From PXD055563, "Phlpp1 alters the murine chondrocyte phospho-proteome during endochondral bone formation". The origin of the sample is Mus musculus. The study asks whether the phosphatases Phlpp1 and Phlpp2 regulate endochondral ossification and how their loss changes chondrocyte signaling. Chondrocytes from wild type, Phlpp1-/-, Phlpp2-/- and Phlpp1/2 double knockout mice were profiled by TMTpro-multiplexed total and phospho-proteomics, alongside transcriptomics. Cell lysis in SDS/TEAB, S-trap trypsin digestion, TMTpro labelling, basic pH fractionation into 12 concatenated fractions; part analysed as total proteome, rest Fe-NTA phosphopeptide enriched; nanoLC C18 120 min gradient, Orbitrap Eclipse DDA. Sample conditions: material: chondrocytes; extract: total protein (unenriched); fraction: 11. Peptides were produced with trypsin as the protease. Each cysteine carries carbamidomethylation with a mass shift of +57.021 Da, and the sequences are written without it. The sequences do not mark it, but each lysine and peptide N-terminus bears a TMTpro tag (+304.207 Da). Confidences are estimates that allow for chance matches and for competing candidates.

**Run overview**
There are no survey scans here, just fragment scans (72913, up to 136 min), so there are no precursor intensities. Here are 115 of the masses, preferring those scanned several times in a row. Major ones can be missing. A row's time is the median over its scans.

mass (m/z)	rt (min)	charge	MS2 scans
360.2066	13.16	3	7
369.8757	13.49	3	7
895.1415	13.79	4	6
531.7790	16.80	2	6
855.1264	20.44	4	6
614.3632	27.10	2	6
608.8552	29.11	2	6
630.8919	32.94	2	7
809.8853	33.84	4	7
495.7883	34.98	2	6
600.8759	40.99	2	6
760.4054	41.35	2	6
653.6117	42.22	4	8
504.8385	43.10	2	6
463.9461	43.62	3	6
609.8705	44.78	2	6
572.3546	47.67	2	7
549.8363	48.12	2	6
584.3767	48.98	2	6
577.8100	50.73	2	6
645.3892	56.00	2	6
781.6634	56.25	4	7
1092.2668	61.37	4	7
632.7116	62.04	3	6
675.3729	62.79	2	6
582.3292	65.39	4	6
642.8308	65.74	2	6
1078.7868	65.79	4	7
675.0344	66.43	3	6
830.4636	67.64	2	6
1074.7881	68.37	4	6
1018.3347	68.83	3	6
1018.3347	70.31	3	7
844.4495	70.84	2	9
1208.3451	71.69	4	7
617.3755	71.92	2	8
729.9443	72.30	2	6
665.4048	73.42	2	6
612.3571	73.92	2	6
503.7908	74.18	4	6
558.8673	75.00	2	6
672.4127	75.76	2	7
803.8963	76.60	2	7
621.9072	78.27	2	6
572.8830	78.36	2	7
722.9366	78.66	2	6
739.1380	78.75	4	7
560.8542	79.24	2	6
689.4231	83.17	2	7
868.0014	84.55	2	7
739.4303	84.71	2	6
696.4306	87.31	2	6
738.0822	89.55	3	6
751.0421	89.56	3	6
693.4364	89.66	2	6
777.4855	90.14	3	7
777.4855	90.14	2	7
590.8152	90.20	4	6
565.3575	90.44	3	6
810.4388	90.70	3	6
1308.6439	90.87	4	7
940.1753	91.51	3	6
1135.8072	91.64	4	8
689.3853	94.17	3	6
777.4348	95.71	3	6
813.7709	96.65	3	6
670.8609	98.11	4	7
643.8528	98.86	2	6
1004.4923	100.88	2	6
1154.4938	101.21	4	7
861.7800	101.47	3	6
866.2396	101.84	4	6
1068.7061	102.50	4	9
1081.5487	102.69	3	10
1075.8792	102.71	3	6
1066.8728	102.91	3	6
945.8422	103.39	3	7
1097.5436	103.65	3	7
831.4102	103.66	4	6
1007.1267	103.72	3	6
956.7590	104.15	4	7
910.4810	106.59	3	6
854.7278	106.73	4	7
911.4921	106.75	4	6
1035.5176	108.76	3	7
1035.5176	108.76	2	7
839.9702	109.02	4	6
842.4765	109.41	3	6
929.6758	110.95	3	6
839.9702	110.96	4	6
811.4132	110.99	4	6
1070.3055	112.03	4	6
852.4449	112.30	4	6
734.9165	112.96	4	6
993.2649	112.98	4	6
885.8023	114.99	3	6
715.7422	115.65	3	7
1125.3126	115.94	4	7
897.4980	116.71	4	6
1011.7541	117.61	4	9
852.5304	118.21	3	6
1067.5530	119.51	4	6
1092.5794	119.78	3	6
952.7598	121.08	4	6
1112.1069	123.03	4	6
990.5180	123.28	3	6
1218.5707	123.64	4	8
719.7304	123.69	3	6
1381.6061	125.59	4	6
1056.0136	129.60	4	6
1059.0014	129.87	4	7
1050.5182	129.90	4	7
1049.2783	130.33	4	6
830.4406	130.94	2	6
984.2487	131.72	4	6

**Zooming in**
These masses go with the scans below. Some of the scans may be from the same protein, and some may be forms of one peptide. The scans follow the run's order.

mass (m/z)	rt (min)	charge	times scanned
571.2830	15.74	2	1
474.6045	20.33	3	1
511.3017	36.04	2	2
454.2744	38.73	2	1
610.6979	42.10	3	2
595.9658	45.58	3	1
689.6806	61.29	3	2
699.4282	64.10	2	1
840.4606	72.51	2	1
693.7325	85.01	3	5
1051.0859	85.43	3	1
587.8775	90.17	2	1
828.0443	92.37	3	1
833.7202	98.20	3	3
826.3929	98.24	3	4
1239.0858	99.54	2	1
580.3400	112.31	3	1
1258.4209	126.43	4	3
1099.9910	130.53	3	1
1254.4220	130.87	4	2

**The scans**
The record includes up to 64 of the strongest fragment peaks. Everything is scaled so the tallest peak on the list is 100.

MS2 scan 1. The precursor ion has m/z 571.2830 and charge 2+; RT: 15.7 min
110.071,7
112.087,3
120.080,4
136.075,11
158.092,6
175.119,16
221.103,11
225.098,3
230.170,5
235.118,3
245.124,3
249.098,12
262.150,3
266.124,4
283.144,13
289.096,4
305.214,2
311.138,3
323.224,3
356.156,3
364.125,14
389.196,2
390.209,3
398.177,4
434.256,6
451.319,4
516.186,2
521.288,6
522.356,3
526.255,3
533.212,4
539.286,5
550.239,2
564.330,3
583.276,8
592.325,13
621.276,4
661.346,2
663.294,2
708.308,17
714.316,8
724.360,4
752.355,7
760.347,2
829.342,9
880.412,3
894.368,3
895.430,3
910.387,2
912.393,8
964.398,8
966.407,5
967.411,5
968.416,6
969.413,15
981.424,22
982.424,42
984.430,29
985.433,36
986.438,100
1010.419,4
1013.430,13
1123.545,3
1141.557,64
Identified fragments: 175.12 = y1; 262.15 = y2; 390.21 = y3; 550.24 = y4; 621.28 = y5; 311.14 = y5++; 708.31 = y6; 434.26 = b1; 521.29 = b2; 592.33 = b3; 752.36 = b4; 880.41 = b5; 158.09 = y1-NH3; 245.12 = y2-NH3; 533.21 = y4-NH3; 564.33 = a3; 724.36 = a4; 1141.56 = parent; 112.09 = Imm-R-NH3; 305.21 = tag ion
Best candidate: ESACQSR (prob. 0.99)

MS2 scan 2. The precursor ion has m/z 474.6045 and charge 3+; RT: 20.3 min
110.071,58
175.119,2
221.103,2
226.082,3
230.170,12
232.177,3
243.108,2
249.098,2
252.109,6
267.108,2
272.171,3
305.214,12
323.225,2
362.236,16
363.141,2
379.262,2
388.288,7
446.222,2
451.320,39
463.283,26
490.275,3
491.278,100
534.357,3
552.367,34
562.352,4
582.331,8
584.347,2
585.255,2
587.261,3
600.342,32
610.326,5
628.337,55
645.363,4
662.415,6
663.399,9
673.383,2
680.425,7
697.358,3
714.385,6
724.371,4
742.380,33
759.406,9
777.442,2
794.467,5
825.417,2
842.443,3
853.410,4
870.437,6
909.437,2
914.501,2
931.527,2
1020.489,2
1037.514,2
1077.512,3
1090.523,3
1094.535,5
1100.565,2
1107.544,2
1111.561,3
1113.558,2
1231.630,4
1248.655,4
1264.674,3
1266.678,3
Identified fragments: 451.32 = y1; 552.37 = y2; 680.43 = y3; 794.47 = y4; 931.53 = y5; 362.24 = b1; 491.28 = b2; 628.34 = b3; 742.38 = b4; 870.44 = b5; 534.36 = y2-H2O; 662.42 = y3-H2O; 663.40 = y3-NH3; 777.44 = y4-NH3; 914.50 = y5-NH3; 610.33 = b3-H2O; 724.37 = b4-H2O; 853.41 = b5-NH3; 463.28 = a2; 600.34 = a3; 714.39 = a4; 842.44 = a5; 243.11 = internal-NQ; 249.10 = internal-EH-H2O; 252.11 = internal-HN; 267.11 = internal-EH; 110.07 = Imm-H; 305.21 = tag ion
Best candidate: GEHNQTK (prob. 0.99)

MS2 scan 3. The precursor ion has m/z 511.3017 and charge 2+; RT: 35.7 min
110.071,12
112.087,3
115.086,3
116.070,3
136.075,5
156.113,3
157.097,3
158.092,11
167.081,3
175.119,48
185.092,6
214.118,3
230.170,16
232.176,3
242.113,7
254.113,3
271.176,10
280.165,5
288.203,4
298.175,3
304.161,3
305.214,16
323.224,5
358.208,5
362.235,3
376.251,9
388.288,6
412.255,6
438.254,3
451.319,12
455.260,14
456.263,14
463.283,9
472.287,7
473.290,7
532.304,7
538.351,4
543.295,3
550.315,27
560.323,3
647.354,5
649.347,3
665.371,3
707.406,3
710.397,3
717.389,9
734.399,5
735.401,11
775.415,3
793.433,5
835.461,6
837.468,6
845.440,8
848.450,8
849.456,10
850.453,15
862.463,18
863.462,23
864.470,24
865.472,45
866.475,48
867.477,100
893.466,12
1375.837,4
Identified fragments: 175.12 = y1; 288.20 = y2; 472.29 = y4; 280.17 = y5++; 376.25 = b1; 463.28 = b2; 550.32 = b3; 734.40 = b5; 158.09 = y1-NH3; 271.18 = y2-NH3; 358.21 = y3-NH3; 455.26 = y4-NH3; 532.30 = b3-H2O; 298.18 = internal-PSL; 112.09 = Imm-R-NH3; 305.21 = tag ion
Best candidate: ASSPSLR (prob. 0.95)

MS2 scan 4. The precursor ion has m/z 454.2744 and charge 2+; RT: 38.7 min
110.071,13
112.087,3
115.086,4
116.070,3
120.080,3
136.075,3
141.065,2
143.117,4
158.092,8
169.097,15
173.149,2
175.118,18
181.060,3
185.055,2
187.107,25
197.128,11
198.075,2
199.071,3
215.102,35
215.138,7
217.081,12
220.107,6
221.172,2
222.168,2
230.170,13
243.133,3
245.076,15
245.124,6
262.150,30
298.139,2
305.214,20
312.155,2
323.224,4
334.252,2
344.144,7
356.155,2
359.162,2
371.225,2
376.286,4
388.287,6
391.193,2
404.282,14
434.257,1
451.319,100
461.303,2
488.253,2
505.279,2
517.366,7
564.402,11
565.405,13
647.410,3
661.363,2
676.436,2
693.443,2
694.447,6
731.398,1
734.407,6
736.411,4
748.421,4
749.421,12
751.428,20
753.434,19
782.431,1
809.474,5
Identified fragments: none
Best candidate: unknown

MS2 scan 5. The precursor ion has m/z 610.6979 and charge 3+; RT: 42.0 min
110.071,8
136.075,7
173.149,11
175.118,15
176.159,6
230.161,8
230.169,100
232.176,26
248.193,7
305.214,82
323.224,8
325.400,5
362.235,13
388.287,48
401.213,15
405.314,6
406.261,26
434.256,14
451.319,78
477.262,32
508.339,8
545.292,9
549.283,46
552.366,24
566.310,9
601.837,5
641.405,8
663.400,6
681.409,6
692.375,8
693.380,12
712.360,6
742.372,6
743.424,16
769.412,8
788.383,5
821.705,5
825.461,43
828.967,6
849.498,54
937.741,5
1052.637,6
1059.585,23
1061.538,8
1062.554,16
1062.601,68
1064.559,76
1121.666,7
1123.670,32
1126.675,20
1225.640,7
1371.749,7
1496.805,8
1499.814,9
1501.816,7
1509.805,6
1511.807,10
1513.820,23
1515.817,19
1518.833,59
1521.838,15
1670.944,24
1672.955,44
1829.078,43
Identified fragments: 451.32 = y1; 552.37 = y2; 681.41 = y3; 849.50 = y5; 641.41 = y6++; 434.26 = b1; 549.28 = b2; 663.40 = y3-H2O; 406.26 = a1; 305.21 = tag ion
Best candidate: EDKPAETK (prob. 0.99)

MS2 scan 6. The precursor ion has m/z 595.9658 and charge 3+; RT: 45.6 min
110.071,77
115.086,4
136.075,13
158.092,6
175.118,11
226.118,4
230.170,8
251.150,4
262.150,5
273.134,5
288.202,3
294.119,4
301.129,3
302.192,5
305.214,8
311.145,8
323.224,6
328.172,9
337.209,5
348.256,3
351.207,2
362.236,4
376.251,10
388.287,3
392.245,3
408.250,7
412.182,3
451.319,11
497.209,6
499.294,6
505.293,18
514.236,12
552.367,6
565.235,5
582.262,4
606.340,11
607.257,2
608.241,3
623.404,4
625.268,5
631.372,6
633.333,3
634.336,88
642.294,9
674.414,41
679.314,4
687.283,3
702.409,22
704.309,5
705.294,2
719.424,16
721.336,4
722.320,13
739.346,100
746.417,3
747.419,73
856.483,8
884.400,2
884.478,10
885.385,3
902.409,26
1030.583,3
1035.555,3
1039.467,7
Identified fragments: 175.12 = y1; 328.17 = y2; 514.24 = y4; 642.29 = y5; 739.35 = y6; 902.41 = y7; 1039.47 = y8; 376.25 = b1; 505.29 = b2; 634.34 = b3; 747.42 = b4; 884.48 = b5; 158.09 = y1-NH3; 311.15 = y2-NH3; 497.21 = y4-NH3; 625.27 = y5-NH3; 721.34 = y6-H2O; 722.32 = y6-NH3; 884.40 = y7-H2O; 885.39 = y7-NH3; 348.26 = a1; 606.34 = a3; 719.42 = a4; 856.48 = a5; 226.12 = internal-PQ; 251.15 = internal-LH; 273.13 = internal-HY-CO; 301.13 = internal-HY; 412.18 = internal-PQGE; 565.24 = internal-PQGEH(+15.99); 110.07 = Imm-H; 136.08 = Imm-Y; 305.21 = tag ion
Best candidate: AEELHYPQGEH(+15.99)R (prob. 0.90)

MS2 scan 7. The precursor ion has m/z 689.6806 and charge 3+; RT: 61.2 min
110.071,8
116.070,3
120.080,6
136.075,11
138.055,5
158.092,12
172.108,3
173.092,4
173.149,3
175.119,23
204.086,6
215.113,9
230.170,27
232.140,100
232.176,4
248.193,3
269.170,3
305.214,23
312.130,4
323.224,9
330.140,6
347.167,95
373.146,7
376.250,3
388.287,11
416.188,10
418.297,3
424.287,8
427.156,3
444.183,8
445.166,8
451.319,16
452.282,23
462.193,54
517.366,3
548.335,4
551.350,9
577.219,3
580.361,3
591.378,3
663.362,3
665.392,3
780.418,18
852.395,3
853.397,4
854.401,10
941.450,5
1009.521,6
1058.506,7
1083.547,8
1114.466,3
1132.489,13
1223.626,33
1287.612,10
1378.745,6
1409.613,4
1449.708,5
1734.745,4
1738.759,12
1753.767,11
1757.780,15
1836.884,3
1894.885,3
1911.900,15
Identified fragments: 175.12 = y1; 232.14 = y2; 347.17 = y3; 462.19 = y4; 577.22 = y5; 1009.52 = y6; 1287.61 = y8; 452.28 = b1; 551.35 = b2; 665.39 = b3; 780.42 = b4; 1058.51 = b6; 158.09 = y1-NH3; 215.11 = y2-NH3; 330.14 = y3-NH3; 444.18 = y4-H2O; 445.17 = y4-NH3; 424.29 = a1; 548.34 = internal-DK; 663.36 = internal-DKD; 120.08 = Imm-F; 136.08 = Imm-Y; 305.21 = tag ion
Best candidate: FVNDYDKDN(+0.98)DGR (prob. 0.99)

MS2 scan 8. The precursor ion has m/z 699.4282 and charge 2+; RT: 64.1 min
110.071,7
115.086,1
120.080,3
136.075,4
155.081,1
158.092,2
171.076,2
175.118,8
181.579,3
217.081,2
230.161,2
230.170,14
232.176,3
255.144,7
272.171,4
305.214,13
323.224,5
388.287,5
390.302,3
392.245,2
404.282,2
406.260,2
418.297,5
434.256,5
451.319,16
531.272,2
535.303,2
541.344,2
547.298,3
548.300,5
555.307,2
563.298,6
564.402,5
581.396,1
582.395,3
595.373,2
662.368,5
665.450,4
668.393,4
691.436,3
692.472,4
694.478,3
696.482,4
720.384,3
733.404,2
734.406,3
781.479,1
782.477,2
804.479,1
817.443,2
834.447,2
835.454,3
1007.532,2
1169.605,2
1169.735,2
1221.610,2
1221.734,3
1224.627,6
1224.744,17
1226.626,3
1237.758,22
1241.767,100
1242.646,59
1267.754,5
Identified fragments: 451.32 = y1; 564.40 = y2; 665.45 = y3; 434.26 = b1; 563.30 = b2; 662.37 = b3; 733.40 = b4; 834.45 = b5; 406.26 = a1; 535.30 = a2; 305.21 = tag ion
Best candidate: EEVATLK (prob. 0.90)

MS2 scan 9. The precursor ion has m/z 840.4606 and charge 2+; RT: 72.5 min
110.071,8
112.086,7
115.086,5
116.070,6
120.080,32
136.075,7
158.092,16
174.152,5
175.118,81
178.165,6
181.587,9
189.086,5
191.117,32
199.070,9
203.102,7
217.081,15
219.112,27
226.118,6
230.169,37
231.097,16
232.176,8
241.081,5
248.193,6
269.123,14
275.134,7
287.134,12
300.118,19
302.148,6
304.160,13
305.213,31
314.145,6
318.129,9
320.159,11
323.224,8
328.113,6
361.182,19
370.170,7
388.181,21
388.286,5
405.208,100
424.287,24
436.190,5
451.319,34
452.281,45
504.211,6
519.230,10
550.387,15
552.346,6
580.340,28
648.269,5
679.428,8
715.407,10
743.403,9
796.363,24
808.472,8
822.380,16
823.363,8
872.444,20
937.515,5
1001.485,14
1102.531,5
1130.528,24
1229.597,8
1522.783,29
Identified fragments: 451.32 = y1; 550.39 = y2; 679.43 = y3; 808.47 = y4; 937.52 = y5; 452.28 = b1; 580.34 = b2; 743.40 = b3; 872.44 = b4; 1001.49 = b5; 1130.53 = b6; 1229.60 = b7; 424.29 = a1; 552.35 = a2; 715.41 = a3; 1102.53 = a6; 120.08 = Imm-F; 136.08 = Imm-Y; 305.21 = tag ion
Best candidate: FQYEEEVK (prob. 0.99)

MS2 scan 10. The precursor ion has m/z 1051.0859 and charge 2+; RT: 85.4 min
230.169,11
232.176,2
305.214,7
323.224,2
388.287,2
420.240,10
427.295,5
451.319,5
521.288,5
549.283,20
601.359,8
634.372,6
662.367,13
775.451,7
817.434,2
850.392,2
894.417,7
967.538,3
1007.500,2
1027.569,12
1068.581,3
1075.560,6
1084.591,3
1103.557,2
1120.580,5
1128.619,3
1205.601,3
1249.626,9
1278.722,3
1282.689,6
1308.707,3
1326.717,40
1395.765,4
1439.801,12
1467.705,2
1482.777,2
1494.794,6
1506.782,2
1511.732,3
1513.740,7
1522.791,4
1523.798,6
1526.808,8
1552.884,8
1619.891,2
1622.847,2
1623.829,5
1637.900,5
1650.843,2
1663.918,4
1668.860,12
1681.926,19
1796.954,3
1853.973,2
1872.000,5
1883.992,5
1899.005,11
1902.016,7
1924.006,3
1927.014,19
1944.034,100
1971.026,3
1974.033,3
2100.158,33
Identified fragments: 451.32 = y1; 817.43 = y4; 1027.57 = y6; 1128.62 = y7; 1326.72 = y9; 1439.80 = y10; 1552.88 = y11; 1681.93 = y12; 420.24 = b1; 549.28 = b2; 662.37 = b3; 775.45 = b4; 1522.79 = b11; 1650.84 = b12; 1308.71 = y9-H2O; 1663.92 = y12-H2O; 521.29 = a2; 634.37 = a3; 1494.79 = a11; 1622.85 = a12; 305.21 = tag ion; 1523.80 = b11 13C
Best candidate: DEILPTTPISEQK + a sodium ion in place of a proton (+21.982 Da) (site open) (prob. 0.90)

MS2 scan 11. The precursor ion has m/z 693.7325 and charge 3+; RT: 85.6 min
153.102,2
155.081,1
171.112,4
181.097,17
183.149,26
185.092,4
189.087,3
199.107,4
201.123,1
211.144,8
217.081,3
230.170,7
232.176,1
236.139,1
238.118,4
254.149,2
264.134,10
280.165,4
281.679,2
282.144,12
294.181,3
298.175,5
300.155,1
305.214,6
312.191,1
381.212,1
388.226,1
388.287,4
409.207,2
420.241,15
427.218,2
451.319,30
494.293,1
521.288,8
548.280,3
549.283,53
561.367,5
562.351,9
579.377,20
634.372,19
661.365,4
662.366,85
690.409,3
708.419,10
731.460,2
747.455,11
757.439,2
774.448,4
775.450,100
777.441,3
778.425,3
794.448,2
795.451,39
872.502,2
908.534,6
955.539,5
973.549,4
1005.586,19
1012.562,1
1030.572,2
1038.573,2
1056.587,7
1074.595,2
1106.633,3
Against scan 10, this peptide measures about 21.98 Da lighter. The peaks in common include scan 10's b1, b2, b3, b4 and y1. Shifted by that mass: scan 10's y4 to 795.45, y6 to 1005.59, y7 to 1106.63.
Identified fragments: 451.32 = y1; 579.38 = y2; 708.42 = y3; 795.45 = y4; 908.53 = y5; 1005.59 = y6; 1106.63 = y7; 420.24 = b1; 549.28 = b2; 662.37 = b3; 775.45 = b4; 872.50 = b5; 973.55 = b6; 1074.60 = b7; 561.37 = y2-H2O; 562.35 = y2-NH3; 281.68 = y2-NH3++; 690.41 = y3-H2O; 777.44 = y4-H2O; 778.43 = y4-NH3; 494.29 = y6-H2O++; 757.44 = b4-H2O; 955.54 = b6-H2O; 1056.59 = b7-H2O; 521.29 = a2; 634.37 = a3; 747.46 = a4; 171.11 = internal-PT-CO; 181.10 = internal-PT-H2O; 183.15 = internal-LP-CO; 189.09 = internal-SE-CO; 199.11 = internal-PT; 201.12 = internal-IS; 211.14 = internal-LP; 217.08 = internal-SE; 280.17 = internal-PIS-H2O; 282.14 = internal-PTT-H2O; 294.18 = internal-LPT-H2O; 298.18 = internal-PIS; 300.16 = internal-PTT; 312.19 = internal-LPT; 427.22 = internal-PISE; 305.21 = tag ion
Best candidate: DEILPTTPISEQK (prob. 0.99)

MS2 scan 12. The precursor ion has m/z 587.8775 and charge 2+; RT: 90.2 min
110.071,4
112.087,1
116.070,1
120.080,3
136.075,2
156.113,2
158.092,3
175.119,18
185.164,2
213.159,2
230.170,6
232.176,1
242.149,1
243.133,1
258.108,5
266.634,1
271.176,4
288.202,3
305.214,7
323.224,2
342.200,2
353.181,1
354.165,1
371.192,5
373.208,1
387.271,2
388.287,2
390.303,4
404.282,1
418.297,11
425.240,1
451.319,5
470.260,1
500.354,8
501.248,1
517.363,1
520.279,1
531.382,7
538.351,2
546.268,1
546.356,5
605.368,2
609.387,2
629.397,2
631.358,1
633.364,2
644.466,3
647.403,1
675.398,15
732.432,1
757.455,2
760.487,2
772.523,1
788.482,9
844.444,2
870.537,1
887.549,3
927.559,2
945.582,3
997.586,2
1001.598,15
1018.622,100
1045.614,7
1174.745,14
Identified fragments: 175.12 = y1; 288.20 = y2; 387.27 = y3; 500.35 = y4; 629.40 = y5; 757.46 = y6; 418.30 = b1; 546.36 = b2; 675.40 = b3; 788.48 = b4; 887.55 = b5; 158.09 = y1-NH3; 271.18 = y2-NH3; 390.30 = a1; 647.40 = a3; 760.49 = a4; 1174.75 = parent; 342.20 = internal-ELV; 353.18 = internal-QEL-H2O; 371.19 = internal-QEL; 470.26 = internal-QELV; 112.09 = Imm-R-NH3; 305.21 = tag ion
Best candidate: LQELVLR (prob. 0.99)

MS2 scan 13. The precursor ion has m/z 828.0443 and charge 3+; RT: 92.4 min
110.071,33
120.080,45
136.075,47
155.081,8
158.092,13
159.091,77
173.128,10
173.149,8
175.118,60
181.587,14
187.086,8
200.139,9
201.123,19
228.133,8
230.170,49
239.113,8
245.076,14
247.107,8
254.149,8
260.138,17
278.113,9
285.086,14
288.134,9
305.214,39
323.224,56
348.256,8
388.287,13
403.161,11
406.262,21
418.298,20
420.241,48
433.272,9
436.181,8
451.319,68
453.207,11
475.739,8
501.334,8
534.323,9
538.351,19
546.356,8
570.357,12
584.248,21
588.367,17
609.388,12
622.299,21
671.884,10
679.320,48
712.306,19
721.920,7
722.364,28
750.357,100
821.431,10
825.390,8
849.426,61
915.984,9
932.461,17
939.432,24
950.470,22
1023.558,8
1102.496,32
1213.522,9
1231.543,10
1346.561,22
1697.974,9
Identified fragments: 175.12 = y1; 453.21 = y3; 584.25 = y4; 712.31 = y5; 825.39 = y6; 939.43 = y7; 1102.50 = y8; 1231.54 = y9; 1346.56 = y10; 420.24 = b1; 622.30 = b3; 679.32 = b4; 750.36 = b5; 849.43 = b6; 950.47 = b7; 158.09 = y1-NH3; 436.18 = y3-NH3; 1213.52 = y9-H2O; 932.46 = b7-H2O; 722.36 = a5; 821.43 = a6; 173.13 = internal-VT-CO; 200.14 = internal-NI-CO; 201.12 = internal-VT; 228.13 = internal-NI; 245.08 = internal-DE; 260.14 = internal-TW-CO; 278.11 = internal-YN; 288.13 = internal-TW; 403.16 = internal-TWD; 136.08 = Imm-Y; 159.09 = Imm-W; 305.21 = tag ion
Best candidate: N(+0.98)SDGAVTWDEYNIQMYDR (prob. 0.99)

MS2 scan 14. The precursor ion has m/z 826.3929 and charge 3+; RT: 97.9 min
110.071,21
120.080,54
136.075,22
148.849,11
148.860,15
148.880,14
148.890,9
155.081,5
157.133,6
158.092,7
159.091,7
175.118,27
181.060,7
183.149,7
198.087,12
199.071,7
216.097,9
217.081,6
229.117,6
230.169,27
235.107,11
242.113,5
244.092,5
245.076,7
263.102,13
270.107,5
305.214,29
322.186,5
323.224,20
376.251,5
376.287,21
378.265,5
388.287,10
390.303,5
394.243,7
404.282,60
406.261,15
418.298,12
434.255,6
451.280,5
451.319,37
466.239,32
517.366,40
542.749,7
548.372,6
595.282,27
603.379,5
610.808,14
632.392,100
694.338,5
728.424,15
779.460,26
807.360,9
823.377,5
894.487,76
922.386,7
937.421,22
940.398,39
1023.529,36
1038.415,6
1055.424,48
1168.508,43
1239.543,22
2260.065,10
Identified fragments: 175.12 = y1; 322.19 = y2; 466.24 = y4; 595.28 = y5; 940.40 = y8; 1055.42 = y9; 1168.51 = y10; 1239.54 = y11; 404.28 = b1; 517.37 = b2; 632.39 = b3; 779.46 = b4; 894.49 = b5; 1023.53 = b6; 158.09 = y1-NH3; 807.36 = y7-H2O; 922.39 = y8-H2O; 376.29 = a1; 198.09 = internal-NT-H2O; 199.07 = internal-DT-H2O; 216.10 = internal-NT; 217.08 = internal-DT; 229.12 = internal-ID; 235.11 = internal-SF; 244.09 = internal-EN; 245.08 = internal-DE; 263.10 = internal-DF; 120.08 = Imm-F; 305.21 = tag ion
Best candidate: VIDFDENTALDDTEEGSFR (prob. 0.99)

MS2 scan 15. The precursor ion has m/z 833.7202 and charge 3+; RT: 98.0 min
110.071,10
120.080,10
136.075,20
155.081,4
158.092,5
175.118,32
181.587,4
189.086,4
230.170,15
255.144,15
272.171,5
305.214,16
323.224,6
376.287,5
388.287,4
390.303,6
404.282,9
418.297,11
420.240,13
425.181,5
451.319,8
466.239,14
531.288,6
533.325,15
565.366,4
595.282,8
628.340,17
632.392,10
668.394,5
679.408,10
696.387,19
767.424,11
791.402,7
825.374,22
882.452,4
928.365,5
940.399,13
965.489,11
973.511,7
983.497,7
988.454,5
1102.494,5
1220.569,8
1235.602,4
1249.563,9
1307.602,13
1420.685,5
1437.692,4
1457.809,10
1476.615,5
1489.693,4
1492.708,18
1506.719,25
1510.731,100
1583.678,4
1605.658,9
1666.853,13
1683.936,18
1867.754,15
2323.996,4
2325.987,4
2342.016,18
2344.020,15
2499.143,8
Against scan 14, this peptide measures about 21.98 Da heavier. Shared peaks include that scan's b1, b3, y1, y4, y5 and y8.
Identified fragments: 175.12 = y1; 466.24 = y4; 595.28 = y5; 825.37 = y7; 940.40 = y8; 1476.62 = y13; 1605.66 = y14; 1867.75 = y16; 404.28 = b1; 632.39 = b3; 158.09 = y1-NH3; 376.29 = a1; 2499.14 = parent; 120.08 = Imm-F; 305.21 = tag ion
Best candidate: VIDFDENTALDDTEEGSFR with a sodium ion in place of a proton (+21.982 Da) (unlocalised) (prob. 0.90)

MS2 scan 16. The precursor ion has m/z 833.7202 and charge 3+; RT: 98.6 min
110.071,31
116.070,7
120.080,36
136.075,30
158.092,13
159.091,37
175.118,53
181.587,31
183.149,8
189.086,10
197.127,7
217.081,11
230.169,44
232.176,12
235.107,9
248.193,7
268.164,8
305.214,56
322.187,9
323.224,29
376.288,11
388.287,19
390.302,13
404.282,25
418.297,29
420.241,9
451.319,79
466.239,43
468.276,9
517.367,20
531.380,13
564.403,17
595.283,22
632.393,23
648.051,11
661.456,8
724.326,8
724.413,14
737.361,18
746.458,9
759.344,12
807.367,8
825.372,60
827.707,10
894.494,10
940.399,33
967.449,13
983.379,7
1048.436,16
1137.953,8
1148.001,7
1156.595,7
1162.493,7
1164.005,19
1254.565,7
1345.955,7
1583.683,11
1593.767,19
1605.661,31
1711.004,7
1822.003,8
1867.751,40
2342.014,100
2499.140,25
Same precursor as scan 15. A modification may sit on another residue here, which would move the fragments between the two sites. Shared peaks include that scan's b3, y1, y4, y5, y7, y8, y14 and y16.
Identified fragments: 175.12 = y1; 322.19 = y2; 466.24 = y4; 595.28 = y5; 724.33 = y6; 825.37 = y7; 940.40 = y8; 1605.66 = y14; 1867.75 = y16; 1048.44 = y18++; 404.28 = b1; 517.37 = b2; 632.39 = b3; 894.49 = b5; 158.09 = y1-NH3; 807.37 = y7-H2O; 983.38 = y17-NH3++; 376.29 = a1; 2499.14 = parent; 120.08 = Imm-F; 305.21 = tag ion
Best candidate: VIDFDENTALDDTEEGSFR with a sodium ion in place of a proton (+21.982 Da) (unlocalised) (prob. 0.90)

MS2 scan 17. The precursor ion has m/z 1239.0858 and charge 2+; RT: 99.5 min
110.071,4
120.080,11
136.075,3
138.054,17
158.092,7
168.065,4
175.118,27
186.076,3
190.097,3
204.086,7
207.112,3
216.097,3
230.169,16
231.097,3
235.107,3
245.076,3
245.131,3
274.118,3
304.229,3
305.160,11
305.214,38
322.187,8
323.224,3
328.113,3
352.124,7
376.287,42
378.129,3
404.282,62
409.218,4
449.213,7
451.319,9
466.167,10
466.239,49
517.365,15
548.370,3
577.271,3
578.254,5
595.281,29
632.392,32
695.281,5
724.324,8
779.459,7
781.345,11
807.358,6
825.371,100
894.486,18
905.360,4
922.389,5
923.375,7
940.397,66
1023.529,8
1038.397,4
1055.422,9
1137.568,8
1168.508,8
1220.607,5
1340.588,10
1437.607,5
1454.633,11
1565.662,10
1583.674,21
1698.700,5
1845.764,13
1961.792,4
Same neutral mass as scan 14, in a different charge state, but 2 min later. The peaks in common include scan 14's b6, y1, y2, y4, y5, y8, y9 and y10.
Identified fragments: 175.12 = y1; 322.19 = y2; 409.22 = y3; 466.24 = y4; 595.28 = y5; 724.32 = y6; 825.37 = y7; 940.40 = y8; 1055.42 = y9; 1168.51 = y10; 1340.59 = y12; 1454.63 = y13; 1583.67 = y14; 1698.70 = y15; 1845.76 = y16; 404.28 = b1; 517.37 = b2; 632.39 = b3; 779.46 = b4; 894.49 = b5; 1023.53 = b6; 1137.57 = b7; 158.09 = y1-NH3; 305.16 = y2-NH3; 449.21 = y4-NH3; 577.27 = y5-H2O; 578.25 = y5-NH3; 807.36 = y7-H2O; 922.39 = y8-H2O; 1038.40 = y9-NH3; 1437.61 = y13-NH3; 1565.66 = y14-H2O; 1220.61 = b8-H2O; 376.29 = a1; 207.11 = internal-SF-CO; 216.10 = internal-NT; 231.10 = internal-TE; 235.11 = internal-SF; 245.08 = internal-DE; 378.13 = internal-DFD; 120.08 = Imm-F; 305.21 = tag ion
Best candidate: VIDFDENTALDDTEEGSFR (prob. 0.99)

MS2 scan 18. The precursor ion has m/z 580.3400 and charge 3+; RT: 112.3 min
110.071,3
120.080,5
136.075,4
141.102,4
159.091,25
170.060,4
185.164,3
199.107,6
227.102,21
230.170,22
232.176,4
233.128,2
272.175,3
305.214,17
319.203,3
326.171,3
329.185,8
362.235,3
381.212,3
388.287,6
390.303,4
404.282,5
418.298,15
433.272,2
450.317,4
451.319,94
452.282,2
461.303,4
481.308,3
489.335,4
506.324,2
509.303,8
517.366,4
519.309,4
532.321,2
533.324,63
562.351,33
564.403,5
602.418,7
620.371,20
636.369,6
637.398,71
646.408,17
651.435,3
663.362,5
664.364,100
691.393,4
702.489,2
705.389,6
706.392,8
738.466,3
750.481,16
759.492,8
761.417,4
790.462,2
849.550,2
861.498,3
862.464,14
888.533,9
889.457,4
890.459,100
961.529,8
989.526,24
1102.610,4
Identified fragments: 451.32 = y1; 637.40 = y2; 319.20 = y2++; 750.48 = y3; 849.55 = y4; 418.30 = b1; 533.32 = b2; 664.36 = b3; 761.42 = b4; 890.46 = b5; 989.53 = b6; 1102.61 = b7; 620.37 = y2-NH3; 390.30 = a1; 636.37 = a3; 862.46 = a5; 961.53 = a6; 199.11 = internal-PE-CO; 227.10 = internal-PE; 326.17 = internal-PEV; 159.09 = Imm-W; 305.21 = tag ion
Best candidate: LDMPEVLWK (prob. 0.99)

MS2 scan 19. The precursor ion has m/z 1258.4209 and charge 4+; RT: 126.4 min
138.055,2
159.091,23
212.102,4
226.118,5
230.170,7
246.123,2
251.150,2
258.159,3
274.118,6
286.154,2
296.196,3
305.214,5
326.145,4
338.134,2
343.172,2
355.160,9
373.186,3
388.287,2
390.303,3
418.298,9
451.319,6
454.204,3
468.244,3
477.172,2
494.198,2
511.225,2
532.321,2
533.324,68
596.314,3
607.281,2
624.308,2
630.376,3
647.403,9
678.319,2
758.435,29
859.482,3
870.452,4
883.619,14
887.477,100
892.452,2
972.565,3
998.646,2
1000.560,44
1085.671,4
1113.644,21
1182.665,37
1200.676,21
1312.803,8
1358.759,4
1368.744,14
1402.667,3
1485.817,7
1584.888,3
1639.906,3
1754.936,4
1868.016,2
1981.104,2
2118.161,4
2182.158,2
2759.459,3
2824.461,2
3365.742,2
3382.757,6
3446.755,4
Identified fragments: 451.32 = y1; 883.62 = y2; 998.65 = y3; 1085.67 = y4; 1312.80 = y6; 2182.16 = y13; 3446.76 = y25; 418.30 = b1; 533.32 = b2; 630.38 = b3; 758.44 = b4; 887.48 = b5; 1000.56 = b6; 1113.64 = b7; 1200.68 = b8; 1485.82 = b10; 1584.89 = b11; 1639.91 = y9-CH4SO; 1754.94 = y10-CH4SO; 1868.02 = y11-CH4SO; 1981.10 = y12-CH4SO; 2118.16 = y13-CH4SO; 2759.46 = y19-CH4SO; 3382.76 = y25-CH4SO; 870.45 = b5-NH3; 1182.67 = b8-H2O; 1368.74 = b9-H2O; 390.30 = a1; 859.48 = a5; 972.57 = a6; 212.10 = internal-PN; 226.12 = internal-PQ; 246.12 = internal-SW-CO; 251.15 = internal-LH; 258.16 = internal-WV-CO; 274.12 = internal-SW; 286.15 = internal-WV; 296.20 = internal-VVP; 326.15 = internal-PNN; 355.16 = internal-PQE; 373.19 = internal-SWV; 454.20 = internal-PNNQ; 468.24 = internal-PQEL; 511.23 = internal-PNNQG; 624.31 = internal-PNNQGI; 159.09 = Imm-W; 305.21 = tag ion
Best candidate: LDPQELLSWVVPNNQGIAQEEALHLIDEM(+15.99)DLNSDKK (prob. 0.90)

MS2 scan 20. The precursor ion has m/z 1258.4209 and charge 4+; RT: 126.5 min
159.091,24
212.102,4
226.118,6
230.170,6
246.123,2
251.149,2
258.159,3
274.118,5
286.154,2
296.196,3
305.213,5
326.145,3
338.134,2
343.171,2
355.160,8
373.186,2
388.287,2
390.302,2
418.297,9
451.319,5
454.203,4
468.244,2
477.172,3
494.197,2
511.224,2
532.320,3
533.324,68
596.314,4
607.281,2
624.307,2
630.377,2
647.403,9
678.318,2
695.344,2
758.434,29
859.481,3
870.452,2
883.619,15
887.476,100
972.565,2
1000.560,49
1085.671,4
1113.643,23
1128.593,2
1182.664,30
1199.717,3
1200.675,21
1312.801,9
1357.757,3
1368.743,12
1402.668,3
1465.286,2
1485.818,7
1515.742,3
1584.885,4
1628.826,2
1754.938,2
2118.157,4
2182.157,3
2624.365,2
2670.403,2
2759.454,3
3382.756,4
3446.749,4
Same precursor as scan 19 and at about the same time. Shared peaks include that scan's b10, b11, y1, y2, y4, y6, y13 and y25.
Identified fragments: 451.32 = y1; 883.62 = y2; 1085.67 = y4; 1199.72 = y5; 1312.80 = y6; 2182.16 = y13; 2624.37 = y17; 3446.75 = y25; 418.30 = b1; 533.32 = b2; 630.38 = b3; 758.43 = b4; 887.48 = b5; 1000.56 = b6; 1113.64 = b7; 1200.68 = b8; 1485.82 = b10; 1584.89 = b11; 1754.94 = y10-CH4SO; 2118.16 = y13-CH4SO; 2759.45 = y19-CH4SO; 3382.76 = y25-CH4SO; 870.45 = b5-NH3; 1182.66 = b8-H2O; 1368.74 = b9-H2O; 390.30 = a1; 859.48 = a5; 972.57 = a6; 212.10 = internal-PN; 226.12 = internal-PQ; 246.12 = internal-SW-CO; 251.15 = internal-LH; 258.16 = internal-WV-CO; 274.12 = internal-SW; 286.15 = internal-WV; 296.20 = internal-VVP; 326.15 = internal-PNN; 355.16 = internal-PQE; 373.19 = internal-SWV; 454.20 = internal-PNNQ; 468.24 = internal-PQEL; 511.22 = internal-PNNQG; 624.31 = internal-PNNQGI; 159.09 = Imm-W; 305.21 = tag ion
Best candidate: LDPQELLSWVVPNNQGIAQEEALHLIDEM(+15.99)DLNSDKK (prob. 0.90)

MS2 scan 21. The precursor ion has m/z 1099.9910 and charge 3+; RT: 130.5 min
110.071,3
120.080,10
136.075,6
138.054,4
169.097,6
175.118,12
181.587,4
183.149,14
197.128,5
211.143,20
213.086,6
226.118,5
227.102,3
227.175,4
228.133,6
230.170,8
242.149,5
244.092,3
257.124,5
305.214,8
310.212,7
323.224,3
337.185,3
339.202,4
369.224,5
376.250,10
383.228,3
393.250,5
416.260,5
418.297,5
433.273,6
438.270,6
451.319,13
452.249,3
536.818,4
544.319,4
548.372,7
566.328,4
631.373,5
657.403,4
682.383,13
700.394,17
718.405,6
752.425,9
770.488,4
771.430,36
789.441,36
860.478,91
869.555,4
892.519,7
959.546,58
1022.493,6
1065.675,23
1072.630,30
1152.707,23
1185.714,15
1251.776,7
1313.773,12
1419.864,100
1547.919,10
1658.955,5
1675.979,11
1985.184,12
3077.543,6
Identified fragments: 175.12 = y1; 416.26 = y4; 544.32 = y5; 657.40 = y6; 770.49 = y7; 869.56 = y8; 1065.68 = y10; 1152.71 = y11; 1251.78 = y12; 1419.86 = y14; 1547.92 = y15; 1675.98 = y16; 1985.18 = y19; 376.25 = b1; 433.27 = b2; 631.37 = b4; 718.41 = b5; 789.44 = b6; 860.48 = b7; 959.55 = b8; 1072.63 = b9; 1185.71 = b10; 1313.77 = b11; 1658.96 = y16-NH3; 700.39 = b5-H2O; 771.43 = b6-H2O; 169.10 = internal-PA; 183.15 = internal-PL-CO; 197.13 = internal-PV; 211.14 = internal-PL; 226.12 = internal-QP; 227.18 = internal-LL; 228.13 = internal-VQ; 242.15 = internal-LQ; 257.12 = internal-QQ; 310.21 = internal-PLV; 339.20 = internal-LQP; 383.23 = internal-VSPV; 438.27 = internal-QPLV; 452.25 = internal-PAVSP; 566.33 = internal-PLVQQ; 305.21 = tag ion
Best candidate: AGPTSAAVLLQPLVQQPAVSPVVLIQGAIR (prob. 0.99)

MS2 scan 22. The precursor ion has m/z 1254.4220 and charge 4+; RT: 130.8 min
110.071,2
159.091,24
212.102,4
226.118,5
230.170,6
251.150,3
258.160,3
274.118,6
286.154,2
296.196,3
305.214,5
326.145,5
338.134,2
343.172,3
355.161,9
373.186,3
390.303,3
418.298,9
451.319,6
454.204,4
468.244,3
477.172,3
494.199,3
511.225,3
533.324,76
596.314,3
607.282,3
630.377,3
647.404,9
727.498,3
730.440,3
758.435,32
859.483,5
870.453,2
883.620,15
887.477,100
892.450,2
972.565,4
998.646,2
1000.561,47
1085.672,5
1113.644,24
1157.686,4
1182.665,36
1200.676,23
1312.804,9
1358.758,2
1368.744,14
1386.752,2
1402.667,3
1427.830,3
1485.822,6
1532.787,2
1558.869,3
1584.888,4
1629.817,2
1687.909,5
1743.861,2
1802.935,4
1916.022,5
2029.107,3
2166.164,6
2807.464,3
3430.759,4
Compared with scan 19, the neutral mass is about 16.00 Da lighter. The peaks in common include scan 19's b8, b10, b11, y1, y2, y3, y4 and y6. Shifted by that mass: scan 19's y13 to 2166.16, y25 to 3430.76.
Identified fragments: 451.32 = y1; 883.62 = y2; 998.65 = y3; 1085.67 = y4; 1312.80 = y6; 1427.83 = y7; 1558.87 = y8; 1687.91 = y9; 1802.94 = y10; 1916.02 = y11; 2029.11 = y12; 2166.16 = y13; 2807.46 = y19; 3430.76 = y25; 418.30 = b1; 533.32 = b2; 630.38 = b3; 758.44 = b4; 887.48 = b5; 1000.56 = b6; 1113.64 = b7; 1200.68 = b8; 1386.75 = b9; 1485.82 = b10; 1584.89 = b11; 870.45 = b5-NH3; 1182.67 = b8-H2O; 390.30 = a1; 730.44 = a4; 859.48 = a5; 972.57 = a6; 1358.76 = a9; 212.10 = internal-PN; 226.12 = internal-PQ; 251.15 = internal-LH; 258.16 = internal-WV-CO; 274.12 = internal-SW; 286.15 = internal-WV; 296.20 = internal-VVP; 326.15 = internal-PNN; 355.16 = internal-PQE; 373.19 = internal-SWV; 454.20 = internal-PNNQ; 468.24 = internal-PQEL; 511.23 = internal-PNNQG; 110.07 = Imm-H; 159.09 = Imm-W; 305.21 = tag ion
Best candidate: LDPQELLSWVVPNNQGIAQEEALHLIDEMDLNSDKK (prob. 0.99)

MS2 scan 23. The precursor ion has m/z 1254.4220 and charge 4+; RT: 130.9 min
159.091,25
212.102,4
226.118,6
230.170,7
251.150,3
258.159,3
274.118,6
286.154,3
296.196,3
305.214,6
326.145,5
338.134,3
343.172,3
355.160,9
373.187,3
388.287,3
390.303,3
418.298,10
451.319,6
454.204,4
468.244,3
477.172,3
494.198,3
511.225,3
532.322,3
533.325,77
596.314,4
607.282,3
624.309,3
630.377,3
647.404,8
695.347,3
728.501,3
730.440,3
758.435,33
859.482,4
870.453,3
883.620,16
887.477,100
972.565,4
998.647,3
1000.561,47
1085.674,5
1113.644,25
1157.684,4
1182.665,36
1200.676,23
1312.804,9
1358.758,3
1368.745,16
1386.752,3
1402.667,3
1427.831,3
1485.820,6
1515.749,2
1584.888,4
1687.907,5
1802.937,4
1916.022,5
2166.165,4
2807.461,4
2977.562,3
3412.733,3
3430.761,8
Same precursor as scan 22 and at about the same time. The peaks in common include scan 22's y6, y7, y9, y10, y11, y13, y19 and y25.
Identified fragments: 451.32 = y1; 883.62 = y2; 998.65 = y3; 1085.67 = y4; 1312.80 = y6; 1427.83 = y7; 1687.91 = y9; 1802.94 = y10; 1916.02 = y11; 2166.17 = y13; 2807.46 = y19; 2977.56 = y21; 3430.76 = y25; 418.30 = b1; 533.33 = b2; 630.38 = b3; 758.44 = b4; 887.48 = b5; 1000.56 = b6; 1113.64 = b7; 1200.68 = b8; 1386.75 = b9; 1485.82 = b10; 1584.89 = b11; 3412.73 = y25-H2O; 870.45 = b5-NH3; 1182.67 = b8-H2O; 390.30 = a1; 730.44 = a4; 859.48 = a5; 972.57 = a6; 1358.76 = a9; 212.10 = internal-PN; 226.12 = internal-PQ; 251.15 = internal-LH; 258.16 = internal-WV-CO; 274.12 = internal-SW; 286.15 = internal-WV; 296.20 = internal-VVP; 326.15 = internal-PNN; 355.16 = internal-PQE; 373.19 = internal-SWV; 454.20 = internal-PNNQ; 468.24 = internal-PQEL; 511.23 = internal-PNNQG; 624.31 = internal-PNNQGI; 159.09 = Imm-W; 305.21 = tag ion
Best candidate: LDPQELLSWVVPNNQGIAQEEALHLIDEMDLNSDKK (prob. 0.99)

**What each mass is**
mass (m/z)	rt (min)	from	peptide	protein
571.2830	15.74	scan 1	ESACQSR	Atf6b (or a close relative)
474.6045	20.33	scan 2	GEHNQTK	Lima1
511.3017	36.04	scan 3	ASSPSLR	Lima1
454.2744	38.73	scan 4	no label	-
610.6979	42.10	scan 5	EDKPAETK	Lima1
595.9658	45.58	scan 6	AEELHYPQGEH(+15.99)R	Rcn2
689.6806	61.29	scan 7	FVNDYDKDN(+0.98)DGR	Rcn2
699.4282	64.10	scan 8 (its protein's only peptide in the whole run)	EEVATLK	Pcnt (or a close relative) (rests on one peptide)
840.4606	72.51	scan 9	FQYEEEVK	Crnkl1
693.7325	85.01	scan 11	DEILPTTPISEQK	Rps3
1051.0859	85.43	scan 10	DEILPTTPISEQK, carrying a sodium ion in place of a proton (+21.982 Da) at an undetermined site	Rps3
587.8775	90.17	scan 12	LQELVLR	Hectd1 (or a close relative)
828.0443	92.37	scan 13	N(+0.98)SDGAVTWDEYNIQMYDR	Rcn2
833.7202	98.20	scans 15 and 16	VIDFDENTALDDTEEGSFR with a sodium ion in place of a proton (+21.982 Da) (unlocalised)	Rcn2
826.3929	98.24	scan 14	VIDFDENTALDDTEEGSFR	Rcn2
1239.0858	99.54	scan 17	VIDFDENTALDDTEEGSFR	Rcn2
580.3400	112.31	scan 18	LDMPEVLWK	Crnkl1
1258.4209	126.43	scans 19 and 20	LDPQELLSWVVPNNQGIAQEEALHLIDEM(+15.99)DLNSDKK	Rcn2
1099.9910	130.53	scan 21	AGPTSAAVLLQPLVQQPAVSPVVLIQGAIR	Atf6b
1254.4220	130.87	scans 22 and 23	LDPQELLSWVVPNNQGIAQEEALHLIDEMDLNSDKK	Rcn2

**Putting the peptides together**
- Scans 1 and 21: 2 peptides of Cyclic AMP-dependent transcription factor ATF-6 beta (Atf6b, O35451). These scans cover residues 257-286 and 334-340 of its 699 residues. 1 of the peptides could also come from a close relative.
- Scans 2, 3 and 5: 3 peptides of LIM domain and actin-binding protein 1 (Lima1, Q9ERG0). These scans cover residues 204-210, 517-524 and 605-611 of its 753 residues.
- Scans 6, 7, 13, 14, 15, 16, 17, 19, 20, 22 and 23: 5 peptides of Reticulocalbin-2 (Rcn2, Q8BP92). These scans cover residues 28-39, 115-151 and 238-285 of its 320 residues.
- Scans 9 and 18: 2 peptides of Crooked neck-like protein 1 (Crnkl1, P63154). These scans cover residues 317-324 and 511-519 of its 690 residues.